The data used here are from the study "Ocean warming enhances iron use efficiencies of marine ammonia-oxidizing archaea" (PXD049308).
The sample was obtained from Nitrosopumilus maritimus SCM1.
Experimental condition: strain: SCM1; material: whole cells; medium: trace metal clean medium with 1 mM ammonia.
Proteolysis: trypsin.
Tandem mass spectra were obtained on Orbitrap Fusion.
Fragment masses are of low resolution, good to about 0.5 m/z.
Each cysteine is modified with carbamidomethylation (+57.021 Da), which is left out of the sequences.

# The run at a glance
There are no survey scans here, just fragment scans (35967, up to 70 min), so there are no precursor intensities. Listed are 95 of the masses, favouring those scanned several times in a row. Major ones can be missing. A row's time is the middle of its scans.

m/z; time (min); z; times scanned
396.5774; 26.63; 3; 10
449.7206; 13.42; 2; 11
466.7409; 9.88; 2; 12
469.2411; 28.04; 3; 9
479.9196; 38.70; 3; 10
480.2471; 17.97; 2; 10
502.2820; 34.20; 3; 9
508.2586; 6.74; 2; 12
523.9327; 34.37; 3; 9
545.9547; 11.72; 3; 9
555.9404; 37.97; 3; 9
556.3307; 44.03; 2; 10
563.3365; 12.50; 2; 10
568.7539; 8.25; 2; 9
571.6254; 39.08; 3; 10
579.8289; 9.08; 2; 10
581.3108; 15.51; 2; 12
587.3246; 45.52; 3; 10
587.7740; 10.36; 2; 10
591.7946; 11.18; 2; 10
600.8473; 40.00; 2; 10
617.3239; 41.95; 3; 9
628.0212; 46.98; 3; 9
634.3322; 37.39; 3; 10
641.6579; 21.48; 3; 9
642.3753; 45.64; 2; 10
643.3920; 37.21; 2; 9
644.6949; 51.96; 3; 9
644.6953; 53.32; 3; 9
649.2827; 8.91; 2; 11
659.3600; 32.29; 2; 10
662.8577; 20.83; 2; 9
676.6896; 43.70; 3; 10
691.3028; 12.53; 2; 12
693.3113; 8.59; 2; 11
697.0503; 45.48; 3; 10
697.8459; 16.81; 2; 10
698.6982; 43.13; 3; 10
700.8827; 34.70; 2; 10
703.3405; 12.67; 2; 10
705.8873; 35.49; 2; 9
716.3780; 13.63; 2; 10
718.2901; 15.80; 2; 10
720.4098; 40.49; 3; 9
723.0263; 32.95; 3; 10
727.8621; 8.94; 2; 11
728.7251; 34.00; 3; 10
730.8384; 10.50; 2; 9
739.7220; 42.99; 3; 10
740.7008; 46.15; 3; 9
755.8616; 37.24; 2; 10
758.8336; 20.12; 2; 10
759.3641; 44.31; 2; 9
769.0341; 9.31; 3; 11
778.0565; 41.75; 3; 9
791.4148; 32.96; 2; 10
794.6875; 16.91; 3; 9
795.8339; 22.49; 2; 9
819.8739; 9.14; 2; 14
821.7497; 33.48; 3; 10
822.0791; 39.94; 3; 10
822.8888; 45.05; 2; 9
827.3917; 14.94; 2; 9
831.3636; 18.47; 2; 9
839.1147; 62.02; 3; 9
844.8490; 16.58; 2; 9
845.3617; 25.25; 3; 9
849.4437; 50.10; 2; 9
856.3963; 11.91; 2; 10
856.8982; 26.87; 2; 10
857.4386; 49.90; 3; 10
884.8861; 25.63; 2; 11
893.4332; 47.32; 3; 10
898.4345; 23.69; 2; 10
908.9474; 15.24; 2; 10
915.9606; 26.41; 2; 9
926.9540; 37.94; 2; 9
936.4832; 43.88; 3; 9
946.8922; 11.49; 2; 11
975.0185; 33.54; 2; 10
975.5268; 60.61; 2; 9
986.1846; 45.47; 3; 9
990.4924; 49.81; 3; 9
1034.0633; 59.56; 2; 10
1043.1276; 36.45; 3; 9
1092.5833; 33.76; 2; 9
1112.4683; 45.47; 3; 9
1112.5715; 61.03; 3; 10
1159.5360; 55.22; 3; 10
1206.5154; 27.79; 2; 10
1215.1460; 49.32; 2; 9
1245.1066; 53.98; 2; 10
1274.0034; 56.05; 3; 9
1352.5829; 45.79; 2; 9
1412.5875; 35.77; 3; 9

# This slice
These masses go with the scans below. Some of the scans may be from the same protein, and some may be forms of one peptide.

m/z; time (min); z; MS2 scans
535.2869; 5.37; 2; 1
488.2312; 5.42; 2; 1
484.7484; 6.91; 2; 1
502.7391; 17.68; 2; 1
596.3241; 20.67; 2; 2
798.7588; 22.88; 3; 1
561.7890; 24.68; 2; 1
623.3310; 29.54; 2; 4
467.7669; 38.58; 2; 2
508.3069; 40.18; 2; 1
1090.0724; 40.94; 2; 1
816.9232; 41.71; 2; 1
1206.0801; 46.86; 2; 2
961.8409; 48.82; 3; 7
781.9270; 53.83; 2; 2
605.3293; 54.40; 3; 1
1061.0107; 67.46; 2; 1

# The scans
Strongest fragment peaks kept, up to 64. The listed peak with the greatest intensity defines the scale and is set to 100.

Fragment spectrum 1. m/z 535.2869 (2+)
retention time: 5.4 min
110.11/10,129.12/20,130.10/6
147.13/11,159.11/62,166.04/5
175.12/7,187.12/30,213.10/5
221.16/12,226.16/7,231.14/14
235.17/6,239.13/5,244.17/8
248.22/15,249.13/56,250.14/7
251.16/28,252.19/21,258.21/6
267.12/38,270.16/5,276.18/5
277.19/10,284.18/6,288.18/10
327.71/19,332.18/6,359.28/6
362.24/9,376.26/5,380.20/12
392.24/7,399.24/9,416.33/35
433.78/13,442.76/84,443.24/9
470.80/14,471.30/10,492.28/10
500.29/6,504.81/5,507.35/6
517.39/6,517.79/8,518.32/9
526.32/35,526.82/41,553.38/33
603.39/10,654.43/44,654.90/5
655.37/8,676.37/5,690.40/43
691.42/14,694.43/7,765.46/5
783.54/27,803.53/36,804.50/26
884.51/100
Best candidate: EHISNLQTK
Assignment confidence: very strong, 99%
Protein: Uncharacterized protein (Nmar_0892, A9A277)
Annotated peaks:
mz,ion
110.11,immonium H
129.12,y1-H2O
147.13,y1
231.14,y2-NH3
239.13,a2
248.22,y2
249.13,b2-H2O
267.12,b2
359.28,y3-NH3
362.24,b3-H2O
376.26,y3
380.20,b3
470.80,y8^2+
526.32,precursor-H2O^2+
603.39,y5
676.37,b6-H2O
690.40,y6
691.42,y6 M+1
694.43,b6
803.53,y7

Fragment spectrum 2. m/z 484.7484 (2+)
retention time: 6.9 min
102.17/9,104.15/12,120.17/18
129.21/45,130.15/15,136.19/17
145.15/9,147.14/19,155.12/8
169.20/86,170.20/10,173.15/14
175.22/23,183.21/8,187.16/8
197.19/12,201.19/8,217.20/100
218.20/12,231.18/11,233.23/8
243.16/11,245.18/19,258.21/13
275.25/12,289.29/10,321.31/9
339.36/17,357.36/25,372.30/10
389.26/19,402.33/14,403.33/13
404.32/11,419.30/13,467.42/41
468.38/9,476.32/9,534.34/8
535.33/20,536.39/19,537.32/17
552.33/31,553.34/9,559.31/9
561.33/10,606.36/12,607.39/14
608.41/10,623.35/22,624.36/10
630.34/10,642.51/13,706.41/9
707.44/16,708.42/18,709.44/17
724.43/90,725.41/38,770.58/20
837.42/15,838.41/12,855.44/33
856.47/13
Best candidate: IMTAYNQK
Assignment confidence: very strong, 99%
Protein: NACHT domain-containing protein (Nmar_1472, A9A4R4)
Annotated peaks:
mz,ion
104.15,immonium M
129.21,y1-H2O
136.19,immonium Y
147.14,y1
217.20,a2
245.18,b2
258.21,y2-NH3
275.25,y2
389.26,y3
534.34,y4-H2O
535.33,y4-NH3
552.33,y4
553.34,y4 M+1
606.36,y5-NH3
623.35,y5
624.36,y5 M+1
706.41,y6-H2O
724.43,y6
725.41,y6 M+1
837.42,y7-H2O
855.44,y7
856.47,y7 M+1

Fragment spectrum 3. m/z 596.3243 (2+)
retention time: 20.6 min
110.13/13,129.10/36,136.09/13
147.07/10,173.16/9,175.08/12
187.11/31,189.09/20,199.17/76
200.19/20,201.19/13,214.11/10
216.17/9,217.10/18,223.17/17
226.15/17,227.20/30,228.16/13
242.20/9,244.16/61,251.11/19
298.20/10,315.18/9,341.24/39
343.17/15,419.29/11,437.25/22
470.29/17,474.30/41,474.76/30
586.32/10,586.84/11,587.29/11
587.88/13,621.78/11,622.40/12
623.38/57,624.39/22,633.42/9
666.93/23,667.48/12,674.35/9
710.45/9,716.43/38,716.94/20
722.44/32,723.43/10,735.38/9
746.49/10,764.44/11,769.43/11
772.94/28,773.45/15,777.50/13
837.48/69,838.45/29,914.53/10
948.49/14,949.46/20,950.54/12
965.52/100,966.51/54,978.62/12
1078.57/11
Best candidate: IIQDVGEYVR
Assignment confidence: very strong, 99%
Protein: NACHT domain-containing protein (Nmar_1472, A9A4R4)
Annotated peaks:
mz,ion
136.09,immonium Y
175.08,y1
199.17,a2
227.20,b2
419.29,y3-H2O or y7^2+
437.25,y3
470.29,b4
587.29,precursor-H2O^2+
623.38,y5
624.39,y5 M+1
722.44,y6
723.43,y6 M+1
837.48,y7
838.45,y7 M+1
948.49,y8-NH3
965.52,y8
966.51,y8 M+1
1078.57,y9

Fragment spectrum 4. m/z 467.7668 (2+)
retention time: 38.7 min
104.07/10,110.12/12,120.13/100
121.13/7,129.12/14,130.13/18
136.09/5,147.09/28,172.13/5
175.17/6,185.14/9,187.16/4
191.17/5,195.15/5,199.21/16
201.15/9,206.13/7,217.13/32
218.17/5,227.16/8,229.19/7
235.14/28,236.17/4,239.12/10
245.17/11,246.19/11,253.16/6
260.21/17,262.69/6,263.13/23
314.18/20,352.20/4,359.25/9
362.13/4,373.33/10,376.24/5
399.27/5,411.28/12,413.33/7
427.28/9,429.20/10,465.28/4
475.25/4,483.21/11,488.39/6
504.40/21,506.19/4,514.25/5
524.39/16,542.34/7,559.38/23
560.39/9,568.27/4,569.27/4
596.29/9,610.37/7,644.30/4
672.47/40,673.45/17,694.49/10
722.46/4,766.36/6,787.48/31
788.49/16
Best candidate: FDLAELVK
Assignment confidence: very strong, 99%
Protein: Uncharacterized protein (Nmar_0892, A9A277)
Annotated peaks:
mz,ion
129.12,y1-H2O
130.13,y1-NH3
147.09,y1
229.19,y2-NH3
235.14,a2
246.19,y2
263.13,b2
359.25,y3
376.24,b3
429.20,b4-H2O
488.39,y4
542.34,y5-NH3
559.38,y5
560.39,y5 M+1
672.47,y6
673.45,y6 M+1
787.48,y7

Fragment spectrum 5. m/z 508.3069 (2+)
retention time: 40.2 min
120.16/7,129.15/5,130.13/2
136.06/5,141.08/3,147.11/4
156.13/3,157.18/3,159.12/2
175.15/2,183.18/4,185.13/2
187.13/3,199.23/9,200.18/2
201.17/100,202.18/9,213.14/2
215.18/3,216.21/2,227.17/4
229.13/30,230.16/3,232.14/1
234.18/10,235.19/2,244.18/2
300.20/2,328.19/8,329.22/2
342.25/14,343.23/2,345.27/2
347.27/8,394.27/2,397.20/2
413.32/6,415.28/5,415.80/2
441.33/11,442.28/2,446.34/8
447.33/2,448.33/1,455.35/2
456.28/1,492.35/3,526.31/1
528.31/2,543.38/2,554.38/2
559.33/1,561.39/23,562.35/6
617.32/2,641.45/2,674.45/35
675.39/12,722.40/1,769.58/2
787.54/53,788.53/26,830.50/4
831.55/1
Best candidate: DILIDVLSK
Assignment confidence: very strong, 99%
Protein: NACHT domain-containing protein (Nmar_1472, A9A4R4)
Annotated peaks:
mz,ion
129.15,y1-H2O
147.11,y1
201.17,a2
229.13,b2
234.18,y2
342.25,b3
347.27,y3
446.34,y4
447.33,y4 M+1
561.39,y5
562.35,y5 M+1
674.45,y6
675.39,y6 M+1
787.54,y7
788.53,y7 M+1

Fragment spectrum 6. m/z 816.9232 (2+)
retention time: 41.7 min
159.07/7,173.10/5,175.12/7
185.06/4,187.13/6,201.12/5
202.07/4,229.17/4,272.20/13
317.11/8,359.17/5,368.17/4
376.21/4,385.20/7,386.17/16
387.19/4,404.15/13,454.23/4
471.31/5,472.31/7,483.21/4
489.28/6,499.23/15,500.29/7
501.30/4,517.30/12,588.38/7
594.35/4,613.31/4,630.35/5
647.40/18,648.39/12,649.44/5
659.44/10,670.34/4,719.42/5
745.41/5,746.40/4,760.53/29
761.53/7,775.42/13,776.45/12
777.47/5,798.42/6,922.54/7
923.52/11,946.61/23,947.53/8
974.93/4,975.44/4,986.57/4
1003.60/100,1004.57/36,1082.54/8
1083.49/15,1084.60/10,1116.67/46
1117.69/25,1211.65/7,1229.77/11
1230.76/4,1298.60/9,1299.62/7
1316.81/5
Best candidate: SDNSLIGWTASNVLR
Assignment confidence: very strong, 99%
Protein: NACHT domain-containing protein (Nmar_1472, A9A4R4)
Annotated peaks:
mz,ion
159.07,immonium W
185.06,b2-H2O
317.11,b3
376.21,a4
386.17,b4-H2O
404.15,b4
489.28,a5
499.23,b5-H2O
517.30,b5
588.38,y5
613.31,b6-NH3
630.35,b6
659.44,y6
670.34,b7-NH3
760.53,y7
761.53,y7 M+1
946.61,y8
947.53,y8 M+1
986.57,y9-NH3
1003.60,y9
1004.57,y9 M+1
1116.67,y10
1117.69,y10 M+1
1229.77,y11
1230.76,y11 M+1
1316.81,y12

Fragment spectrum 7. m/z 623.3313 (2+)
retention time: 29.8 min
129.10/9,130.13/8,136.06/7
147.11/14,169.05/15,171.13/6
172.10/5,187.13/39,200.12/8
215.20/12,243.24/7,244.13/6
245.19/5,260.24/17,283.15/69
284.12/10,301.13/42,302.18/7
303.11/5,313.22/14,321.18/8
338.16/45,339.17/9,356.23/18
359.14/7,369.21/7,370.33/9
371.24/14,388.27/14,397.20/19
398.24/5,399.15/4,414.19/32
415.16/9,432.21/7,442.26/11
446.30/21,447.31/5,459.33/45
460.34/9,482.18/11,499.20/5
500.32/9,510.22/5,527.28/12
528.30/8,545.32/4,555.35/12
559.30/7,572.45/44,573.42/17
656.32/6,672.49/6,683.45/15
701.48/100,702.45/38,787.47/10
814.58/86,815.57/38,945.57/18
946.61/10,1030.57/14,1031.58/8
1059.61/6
Best candidate: EGNMLEIAQIK
Assignment confidence: very strong, 99%
Protein: PEFG-CTERM sorting domain-containing protein (Nmar_0342, A9A454)
Annotated peaks:
mz,ion
129.10,y1-H2O
147.11,y1
169.05,b2-H2O
187.13,b2
243.24,y2-NH3
260.24,y2
283.15,b3-H2O
301.13,b3
370.33,y3-H2O
371.24,y3-NH3
388.27,y3
414.19,b4-H2O
432.21,b4
442.26,y4-NH3
459.33,y4
460.34,y4 M+1
527.28,b5-H2O
545.32,b5
555.35,y5-NH3
572.45,y5
573.42,y5 M+1
656.32,b6-H2O
683.45,y6-H2O
701.48,y6
702.45,y6 M+1
787.47,b7
814.58,y7
815.57,y7 M+1
945.57,y8
946.61,y8 M+1
1059.61,y9

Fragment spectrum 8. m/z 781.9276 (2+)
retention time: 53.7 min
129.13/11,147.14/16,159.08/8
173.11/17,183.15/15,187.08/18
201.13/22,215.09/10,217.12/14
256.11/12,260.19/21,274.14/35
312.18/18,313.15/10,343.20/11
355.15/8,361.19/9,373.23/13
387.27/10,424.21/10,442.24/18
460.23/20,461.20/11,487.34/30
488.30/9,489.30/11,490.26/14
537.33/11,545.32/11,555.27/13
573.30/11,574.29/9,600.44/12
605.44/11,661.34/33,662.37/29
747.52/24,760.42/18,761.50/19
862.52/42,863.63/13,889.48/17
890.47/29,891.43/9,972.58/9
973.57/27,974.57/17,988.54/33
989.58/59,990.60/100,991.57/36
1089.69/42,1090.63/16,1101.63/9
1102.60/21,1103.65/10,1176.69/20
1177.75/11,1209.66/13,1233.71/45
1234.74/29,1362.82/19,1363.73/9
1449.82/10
Best candidate: LSEGSVQDFLNLLK
Assignment confidence: very strong, 99%
Protein: NACHT domain-containing protein (Nmar_1472, A9A4R4)
Annotated peaks:
mz,ion
129.13,y1-H2O
147.14,y1
173.11,a2
183.15,b2-H2O
201.13,b2
260.19,y2
312.18,b3-H2O
373.23,y3
387.27,b4
487.34,y4
488.30,y4 M+1
545.32,a6 or y9^2+
555.27,b6-H2O
573.30,b6
600.44,y5
747.52,y6
862.52,y7
863.63,y7 M+1
972.58,y8-H2O
973.57,y8-NH3
974.57,y8-NH3 M+1
990.60,y8
991.57,y8 M+1
1089.69,y9
1090.63,y9 M+1
1176.69,y10
1177.75,y10 M+1
1233.71,y11
1234.74,y11 M+1
1362.82,y12
1363.73,y12 M+1
1449.82,y13

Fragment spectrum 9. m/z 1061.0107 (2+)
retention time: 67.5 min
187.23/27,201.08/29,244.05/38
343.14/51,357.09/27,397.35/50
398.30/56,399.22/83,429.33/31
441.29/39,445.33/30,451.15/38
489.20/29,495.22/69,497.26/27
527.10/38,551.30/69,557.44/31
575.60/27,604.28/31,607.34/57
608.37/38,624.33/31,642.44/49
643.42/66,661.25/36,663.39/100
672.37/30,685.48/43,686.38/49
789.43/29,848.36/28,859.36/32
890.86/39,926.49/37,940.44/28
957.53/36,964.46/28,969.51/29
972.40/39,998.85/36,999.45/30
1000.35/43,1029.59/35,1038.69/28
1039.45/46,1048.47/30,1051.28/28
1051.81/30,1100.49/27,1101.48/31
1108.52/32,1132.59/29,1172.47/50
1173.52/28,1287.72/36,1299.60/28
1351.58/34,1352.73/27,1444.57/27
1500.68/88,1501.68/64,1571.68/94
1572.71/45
Best candidate: ASYEVAGGTIAETEFSYTPK
Assignment confidence: strong, 90%
Protein: PEFG-CTERM sorting domain-containing protein (Nmar_0342, A9A454)
Annotated peaks:
mz,ion
244.05,y2
451.15,b4
643.42,y11^2+
972.40,y8
1051.81,precursor-H2O^2+
1101.48,y9
1172.47,y10
1173.52,y10 M+1
1500.68,y14
1501.68,y14 M+1
1571.68,y15
1572.71,y15 M+1

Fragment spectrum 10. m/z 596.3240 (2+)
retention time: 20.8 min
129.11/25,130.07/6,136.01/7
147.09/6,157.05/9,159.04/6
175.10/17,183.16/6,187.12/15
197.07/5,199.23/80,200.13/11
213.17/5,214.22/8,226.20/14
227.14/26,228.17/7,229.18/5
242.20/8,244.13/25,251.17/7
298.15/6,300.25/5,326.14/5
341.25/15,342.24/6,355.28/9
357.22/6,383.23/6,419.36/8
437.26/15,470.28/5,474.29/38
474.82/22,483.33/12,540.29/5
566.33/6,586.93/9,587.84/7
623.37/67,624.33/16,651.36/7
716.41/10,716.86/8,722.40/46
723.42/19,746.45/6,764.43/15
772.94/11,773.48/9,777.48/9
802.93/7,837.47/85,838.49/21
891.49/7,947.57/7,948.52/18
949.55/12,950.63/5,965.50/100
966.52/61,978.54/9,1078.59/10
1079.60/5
The same precursor as scan 3 and at about the same time. Recurring here: scan 3's b4, y1, y3, y5, y6, y7, y8 and y9.
Best candidate: IIQDVGEYVR
Assignment confidence: very strong, 99%
Protein: NACHT domain-containing protein (Nmar_1472, A9A4R4)
Annotated peaks:
mz,ion
136.01,immonium Y
157.05,y1-H2O
175.10,y1
199.23,a2
227.14,b2
355.28,b3
437.26,y3
470.28,b4
474.29,y8-H2O^2+
483.33,y8^2+
566.33,y4
623.37,y5
624.33,y5 M+1
722.40,y6
723.42,y6 M+1
837.47,y7
838.49,y7 M+1
947.57,y8-H2O
948.52,y8-NH3
949.55,y8-NH3 M+1
965.50,y8
966.52,y8 M+1
1078.59,y9
1079.60,y9 M+1

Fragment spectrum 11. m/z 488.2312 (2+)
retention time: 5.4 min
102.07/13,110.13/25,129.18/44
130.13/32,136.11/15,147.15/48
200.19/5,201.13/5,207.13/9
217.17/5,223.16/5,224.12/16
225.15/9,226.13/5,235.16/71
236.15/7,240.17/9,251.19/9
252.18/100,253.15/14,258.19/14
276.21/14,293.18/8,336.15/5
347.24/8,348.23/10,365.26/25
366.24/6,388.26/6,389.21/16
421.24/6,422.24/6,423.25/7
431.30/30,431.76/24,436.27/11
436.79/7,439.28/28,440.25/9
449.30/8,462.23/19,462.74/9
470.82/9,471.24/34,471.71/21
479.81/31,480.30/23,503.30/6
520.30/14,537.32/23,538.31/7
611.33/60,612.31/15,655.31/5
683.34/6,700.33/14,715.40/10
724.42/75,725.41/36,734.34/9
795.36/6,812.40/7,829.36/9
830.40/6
Best candidate: NHLGDYEK
Assignment confidence: very strong, 99%
Protein: NACHT domain-containing protein (Nmar_1472, A9A4R4)
Annotated peaks:
mz,ion
110.13,immonium H
129.18,y1-H2O
136.11,immonium Y
147.15,y1
224.12,a2
235.16,b2-NH3
252.18,b2
258.19,y2-H2O
276.21,y2
347.24,b3-H2O
348.23,b3-NH3
365.26,b3
366.24,b3 M+1
421.24,y3-H2O
431.30,y7^2+
439.28,y3
440.25,y3 M+1
520.30,b5-NH3
537.32,b5
538.31,b5 M+1
611.33,y5
612.31,y5 M+1
683.34,b6-NH3
700.33,b6
724.42,y6
725.41,y6 M+1
812.40,b7-NH3
829.36,b7
830.40,b7 M+1

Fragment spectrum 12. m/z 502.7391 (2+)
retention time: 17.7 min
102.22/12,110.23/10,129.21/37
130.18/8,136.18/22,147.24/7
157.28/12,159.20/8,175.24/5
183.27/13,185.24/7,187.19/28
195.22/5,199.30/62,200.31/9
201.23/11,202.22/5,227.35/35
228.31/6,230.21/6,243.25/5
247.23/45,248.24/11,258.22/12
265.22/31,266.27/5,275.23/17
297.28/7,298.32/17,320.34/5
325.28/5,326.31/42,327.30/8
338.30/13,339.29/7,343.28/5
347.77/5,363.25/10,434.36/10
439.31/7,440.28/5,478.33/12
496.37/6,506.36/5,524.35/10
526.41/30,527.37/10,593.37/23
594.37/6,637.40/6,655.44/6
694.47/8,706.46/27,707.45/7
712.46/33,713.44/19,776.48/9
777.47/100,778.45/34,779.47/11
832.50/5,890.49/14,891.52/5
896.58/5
Best candidate: EYGESIHGI
Assignment confidence: very strong, 99%
Protein: Cytidyltransferase-related domain (Nmar_1298, A9A1L5)
Annotated peaks:
mz,ion
102.22,a1
110.23,immonium H
136.18,immonium Y
265.22,a2
275.23,b2-H2O
326.31,y3
439.31,y4
526.41,y5
527.37,y5 M+1
637.40,y6-H2O
655.44,y6
694.47,y7-H2O
712.46,y7
713.44,y7 M+1

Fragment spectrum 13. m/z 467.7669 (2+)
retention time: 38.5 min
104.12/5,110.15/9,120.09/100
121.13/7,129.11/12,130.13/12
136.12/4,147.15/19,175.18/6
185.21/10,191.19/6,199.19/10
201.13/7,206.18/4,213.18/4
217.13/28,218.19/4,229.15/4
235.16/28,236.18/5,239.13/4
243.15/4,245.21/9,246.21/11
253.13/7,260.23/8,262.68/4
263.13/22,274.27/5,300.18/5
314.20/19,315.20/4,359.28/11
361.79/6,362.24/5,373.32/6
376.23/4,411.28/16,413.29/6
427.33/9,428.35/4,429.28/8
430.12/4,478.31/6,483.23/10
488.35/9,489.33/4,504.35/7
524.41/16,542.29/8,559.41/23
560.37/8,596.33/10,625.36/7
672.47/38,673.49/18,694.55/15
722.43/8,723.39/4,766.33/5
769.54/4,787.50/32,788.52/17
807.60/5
Same precursor as scan 4 and at about the same time. The peaks in common include that scan's b3, y1, y2, y3, y4, y5, y6 and y7.
Best candidate: FDLAELVK
Assignment confidence: very strong, 99%
Protein: Uncharacterized protein (Nmar_0892, A9A277)
Annotated peaks:
mz,ion
129.11,y1-H2O
147.15,y1
229.15,y2-NH3
235.16,a2
246.21,y2
263.13,b2
359.28,y3
376.23,b3
429.28,b4-H2O
488.35,y4
489.33,y4 M+1
542.29,y5-NH3
559.41,y5
560.37,y5 M+1
672.47,y6
673.49,y6 M+1
769.54,y7-H2O
787.50,y7

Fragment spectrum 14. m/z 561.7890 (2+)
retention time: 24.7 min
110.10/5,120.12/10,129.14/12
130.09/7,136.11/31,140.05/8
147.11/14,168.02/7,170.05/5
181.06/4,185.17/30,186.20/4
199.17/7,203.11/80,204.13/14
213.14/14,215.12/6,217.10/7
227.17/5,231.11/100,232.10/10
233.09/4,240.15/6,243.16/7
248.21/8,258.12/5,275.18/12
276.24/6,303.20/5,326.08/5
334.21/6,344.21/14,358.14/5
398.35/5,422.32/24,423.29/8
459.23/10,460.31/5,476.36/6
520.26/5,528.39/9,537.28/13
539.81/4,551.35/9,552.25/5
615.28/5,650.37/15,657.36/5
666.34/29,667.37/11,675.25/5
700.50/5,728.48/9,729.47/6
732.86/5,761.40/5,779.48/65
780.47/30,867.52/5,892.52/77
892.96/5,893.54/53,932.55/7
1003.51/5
Best candidate: TEIEIDFQK
Assignment confidence: moderate, 75%
Other candidates: TEIIDEFGAK [very weak, 15%]
More than one sequence is compatible with the scan.
Annotated peaks under the best match:
mz,ion
120.12,immonium F
129.14,y1-H2O
147.11,y1
203.11,a2
213.14,b2-H2O
231.11,b2
258.12,y2-NH3
275.18,y2
344.21,b3
422.32,y3
423.29,y3 M+1
520.26,y4-NH3
537.28,y4
650.37,y5
761.40,y6-H2O
779.48,y6
780.47,y6 M+1
892.52,y7
1003.51,y8-H2O

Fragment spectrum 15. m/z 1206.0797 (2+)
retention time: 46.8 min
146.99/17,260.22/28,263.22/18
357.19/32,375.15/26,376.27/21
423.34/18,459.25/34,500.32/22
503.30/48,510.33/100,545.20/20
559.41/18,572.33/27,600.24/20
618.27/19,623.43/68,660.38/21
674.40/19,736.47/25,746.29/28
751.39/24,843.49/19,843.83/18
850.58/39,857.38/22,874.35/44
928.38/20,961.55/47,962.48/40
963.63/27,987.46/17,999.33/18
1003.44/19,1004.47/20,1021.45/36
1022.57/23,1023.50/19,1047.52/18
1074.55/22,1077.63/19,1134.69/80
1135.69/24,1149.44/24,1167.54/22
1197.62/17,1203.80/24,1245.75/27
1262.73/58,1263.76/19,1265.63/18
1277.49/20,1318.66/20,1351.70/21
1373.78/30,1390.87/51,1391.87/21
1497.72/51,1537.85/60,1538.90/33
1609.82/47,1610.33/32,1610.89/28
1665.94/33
Best candidate: DSGDQDQQFQQGNLNLLSYLK
Assignment confidence: very strong, 99%
Protein: NACHT domain-containing protein (Nmar_1472, A9A4R4)
Annotated peaks:
mz,ion
260.22,y2 or b3
357.19,b4-H2O
375.15,b4
423.34,y3
503.30,b5
510.33,y4
600.24,b6-H2O
618.27,b6
623.43,y5
736.47,y6
746.29,b7
850.58,y7
857.38,b8-NH3
874.35,b8
963.63,y8
1003.44,b9-H2O
1004.47,b9-NH3
1021.45,b9
1022.57,b9 M+1
1077.63,y9
1134.69,y10
1135.69,y10 M+1
1149.44,b10
1245.75,y11-NH3
1262.73,y11
1263.76,y11 M+1
1277.49,b11
1373.78,y12-NH3
1390.87,y12
1391.87,y12 M+1
1537.85,y13
1538.90,y13 M+1
1665.94,y14

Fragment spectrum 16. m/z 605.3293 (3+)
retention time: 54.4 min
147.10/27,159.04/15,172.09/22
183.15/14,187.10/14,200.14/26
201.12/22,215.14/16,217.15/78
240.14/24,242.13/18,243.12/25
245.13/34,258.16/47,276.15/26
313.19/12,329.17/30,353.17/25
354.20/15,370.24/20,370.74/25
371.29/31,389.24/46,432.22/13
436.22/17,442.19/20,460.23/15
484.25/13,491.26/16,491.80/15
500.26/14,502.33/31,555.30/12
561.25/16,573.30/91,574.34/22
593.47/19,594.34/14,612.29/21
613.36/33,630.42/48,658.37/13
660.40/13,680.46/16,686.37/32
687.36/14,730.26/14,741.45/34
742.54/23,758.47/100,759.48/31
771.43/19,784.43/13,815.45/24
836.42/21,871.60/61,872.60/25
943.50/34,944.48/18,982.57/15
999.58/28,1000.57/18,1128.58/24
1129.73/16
Best candidate: MIAQEIEQLQQILEK
Assignment confidence: very strong, 99%
Protein: Uncharacterized protein (Nmar_0892, A9A277)
Annotated peaks:
mz,ion
147.10,y1
217.15,a2
245.13,b2
258.16,y2-H2O
276.15,y2
371.29,y3-H2O
389.24,y3
436.22,y7^2+
500.26,y8^2+
502.33,y4
555.30,b5-H2O
573.30,b5
574.34,b5 M+1
630.42,y5
658.37,a6
686.37,b6
687.36,b6 M+1
758.47,y6
759.48,y6 M+1
815.45,b7
871.60,y7
872.60,y7 M+1
943.50,b8
944.48,b8 M+1
982.57,y8-NH3
999.58,y8
1000.57,y8 M+1
1128.58,y9
1129.73,y9 M+1

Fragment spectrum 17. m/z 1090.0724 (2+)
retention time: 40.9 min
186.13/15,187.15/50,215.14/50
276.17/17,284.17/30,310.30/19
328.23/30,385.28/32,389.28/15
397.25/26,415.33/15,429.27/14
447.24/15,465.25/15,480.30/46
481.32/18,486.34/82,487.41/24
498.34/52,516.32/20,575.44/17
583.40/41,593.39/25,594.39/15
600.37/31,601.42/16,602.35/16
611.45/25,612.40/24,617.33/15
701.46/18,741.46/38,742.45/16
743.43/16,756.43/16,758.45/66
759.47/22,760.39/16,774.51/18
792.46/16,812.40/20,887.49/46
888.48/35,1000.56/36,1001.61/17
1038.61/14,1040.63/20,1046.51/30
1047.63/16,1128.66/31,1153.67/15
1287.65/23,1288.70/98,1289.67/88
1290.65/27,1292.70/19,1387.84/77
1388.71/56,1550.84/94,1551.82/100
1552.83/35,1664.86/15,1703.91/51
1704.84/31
Best candidate: TILSTIYVCQIEGTNPIEK
Assignment confidence: very strong, 99%
Protein: Cytidyltransferase-related domain (Nmar_1298, A9A1L5)
Annotated peaks:
mz,ion
187.15,a2
215.14,b2
276.17,y2
310.30,b3-H2O
328.23,b3
389.28,y3
397.25,b4-H2O
415.33,b4
486.34,y4
487.41,y4 M+1
498.34,b5-H2O
516.32,b5
583.40,y5-NH3
600.37,y5
611.45,b6-H2O
701.46,y6
741.46,y7-NH3
742.45,y7-NH3 M+1
758.45,y7
759.47,y7 M+1
774.51,b7-H2O
792.46,b7
887.49,y8
1000.56,y9
1001.61,y9 M+1
1128.66,y10
1288.70,y11
1289.67,y11 M+1
1292.70,b11
1387.84,y12
1388.71,y12 M+1
1550.84,y13

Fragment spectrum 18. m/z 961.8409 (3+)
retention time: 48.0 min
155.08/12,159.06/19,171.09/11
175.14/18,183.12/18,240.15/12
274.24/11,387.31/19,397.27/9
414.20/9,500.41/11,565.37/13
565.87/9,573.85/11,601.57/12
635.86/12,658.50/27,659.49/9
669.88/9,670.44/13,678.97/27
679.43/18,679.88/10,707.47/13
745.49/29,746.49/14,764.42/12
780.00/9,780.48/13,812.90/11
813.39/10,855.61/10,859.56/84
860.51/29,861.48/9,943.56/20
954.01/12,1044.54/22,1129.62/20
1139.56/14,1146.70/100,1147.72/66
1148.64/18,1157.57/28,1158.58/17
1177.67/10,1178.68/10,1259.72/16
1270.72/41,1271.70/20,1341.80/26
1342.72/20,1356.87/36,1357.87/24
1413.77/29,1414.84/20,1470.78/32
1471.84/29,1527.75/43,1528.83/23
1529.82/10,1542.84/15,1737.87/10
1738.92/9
Best candidate: VAQDGTFSHTILAEGPLWTNSGTILVR
Assignment confidence: very strong, 99%
Protein: PEFG-CTERM sorting domain-containing protein (Nmar_0342, A9A454)
Annotated peaks:
mz,ion
159.06,immonium W
171.09,b2
175.14,y1
274.24,y2
387.31,y3
397.27,b4-NH3
414.20,b4
500.41,y4
573.85,y10^2+
601.57,y5
635.86,b12^2+
658.50,y6
659.49,y6 M+1
678.97,y12^2+
707.47,y13^2+
745.49,y7
746.49,y7 M+1
764.42,b15^2+
812.90,b16^2+
859.56,y8
860.51,y8 M+1
943.56,b9 or y9-NH3
1044.54,b10
1129.62,y10-NH3 or a11
1139.56,b11-H2O
1146.70,y10
1147.72,y10 M+1
1157.57,b11
1158.58,b11 M+1
1259.72,y11
1270.72,b12
1271.70,b12 M+1
1341.80,b13
1342.72,b13 M+1
1356.87,y12
1357.87,y12 M+1
1413.77,y13
1414.84,y13 M+1
1470.78,b14
1471.84,b14 M+1
1527.75,b15
1528.83,b15 M+1
1542.84,y14
1737.87,b17
1738.92,b17 M+1

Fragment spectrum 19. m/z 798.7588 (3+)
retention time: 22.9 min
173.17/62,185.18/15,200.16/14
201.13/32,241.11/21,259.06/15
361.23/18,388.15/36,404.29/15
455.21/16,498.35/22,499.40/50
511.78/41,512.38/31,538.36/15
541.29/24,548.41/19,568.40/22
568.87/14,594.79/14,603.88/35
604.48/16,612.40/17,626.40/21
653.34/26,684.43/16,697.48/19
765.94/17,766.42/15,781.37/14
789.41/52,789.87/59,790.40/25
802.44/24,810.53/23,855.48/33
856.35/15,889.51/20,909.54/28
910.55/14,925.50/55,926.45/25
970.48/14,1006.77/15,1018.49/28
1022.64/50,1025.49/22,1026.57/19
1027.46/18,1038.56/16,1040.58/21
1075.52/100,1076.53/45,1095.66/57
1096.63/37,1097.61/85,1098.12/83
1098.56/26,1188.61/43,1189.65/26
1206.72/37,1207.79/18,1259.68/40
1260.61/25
Best candidate: TVNNVRPQIIALGYDQAHQEK
Assignment confidence: very strong, 99%
Protein: Cytidyltransferase-related domain (Nmar_1298, A9A1L5)
Annotated peaks:
mz,ion
173.17,a2
201.13,b2
404.29,y3
455.21,b8^2+
511.78,b9^2+
538.36,y9^2+
541.29,y4
568.40,b10^2+
594.79,y10^2+
603.88,b11^2+
612.40,y5
684.43,b6
781.37,b7
855.48,y7
856.35,y7 M+1
909.54,b8
910.55,b8 M+1
1018.49,y8
1022.64,b9
1040.58,y18^2+
1075.52,y9
1076.53,y9 M+1
1097.61,y19^2+
1188.61,y10
1189.65,y10 M+1
1206.72,b11
1207.79,b11 M+1
1259.68,y11
1260.61,y11 M+1

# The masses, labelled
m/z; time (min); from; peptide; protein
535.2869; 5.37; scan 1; EHISNLQTK; Uncharacterized protein (A9A277)
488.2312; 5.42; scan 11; NHLGDYEK; NACHT domain-containing protein (A9A4R4)
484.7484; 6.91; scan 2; IMTAYNQK; NACHT domain-containing protein (A9A4R4)
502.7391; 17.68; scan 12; EYGESIHGI; Cytidyltransferase-related domain (A9A1L5)
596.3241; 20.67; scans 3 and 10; IIQDVGEYVR; NACHT domain-containing protein (A9A4R4)
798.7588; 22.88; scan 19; TVNNVRPQIIALGYDQAHQEK; Cytidyltransferase-related domain (A9A1L5)
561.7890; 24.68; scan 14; TEIEIDFQK (uncertain); -
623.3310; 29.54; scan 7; EGNMLEIAQIK; PEFG-CTERM sorting domain-containing protein (A9A454)
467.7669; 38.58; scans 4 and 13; FDLAELVK; Uncharacterized protein (A9A277)
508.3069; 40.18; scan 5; DILIDVLSK; NACHT domain-containing protein (A9A4R4)
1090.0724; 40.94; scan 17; TILSTIYVCQIEGTNPIEK; Cytidyltransferase-related domain (A9A1L5)
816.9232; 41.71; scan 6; SDNSLIGWTASNVLR; NACHT domain-containing protein (A9A4R4)
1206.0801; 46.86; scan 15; DSGDQDQQFQQGNLNLLSYLK; NACHT domain-containing protein (A9A4R4)
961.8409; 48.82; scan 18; VAQDGTFSHTILAEGPLWTNSGTILVR; PEFG-CTERM sorting domain-containing protein (A9A454)
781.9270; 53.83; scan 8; LSEGSVQDFLNLLK; NACHT domain-containing protein (A9A4R4)
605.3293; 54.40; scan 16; MIAQEIEQLQQILEK; Uncharacterized protein (A9A277)
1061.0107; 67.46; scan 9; ASYEVAGGTIAETEFSYTPK; PEFG-CTERM sorting domain-containing protein (A9A454)

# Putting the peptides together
- Scans 1, 4, 13 and 16: 3 peptides of Uncharacterized protein (Nmar_0892, A9A277). These scans cover residues 90-97, 99-107 and 134-148 of its 178 residues.
- Scans 2, 3, 5, 6, 8, 10, 11 and 15: 7 peptides of NACHT domain-containing protein (Nmar_1472, A9A4R4). These scans cover residues 52-60, 70-83, 121-128, 158-178, 322-331, 591-598 and 652-666 of its 821 residues.
- Scans 7, 9 and 18: 3 peptides of PEFG-CTERM sorting domain-containing protein (Nmar_0342, A9A454). These scans cover residues 52-109 of its 263 residues.
- Scans 12, 17 and 19: 3 peptides of Cytidyltransferase-related domain (Nmar_1298, A9A1L5). These scans cover residues 8-26, 145-165 and 198-206 of its 206 residues.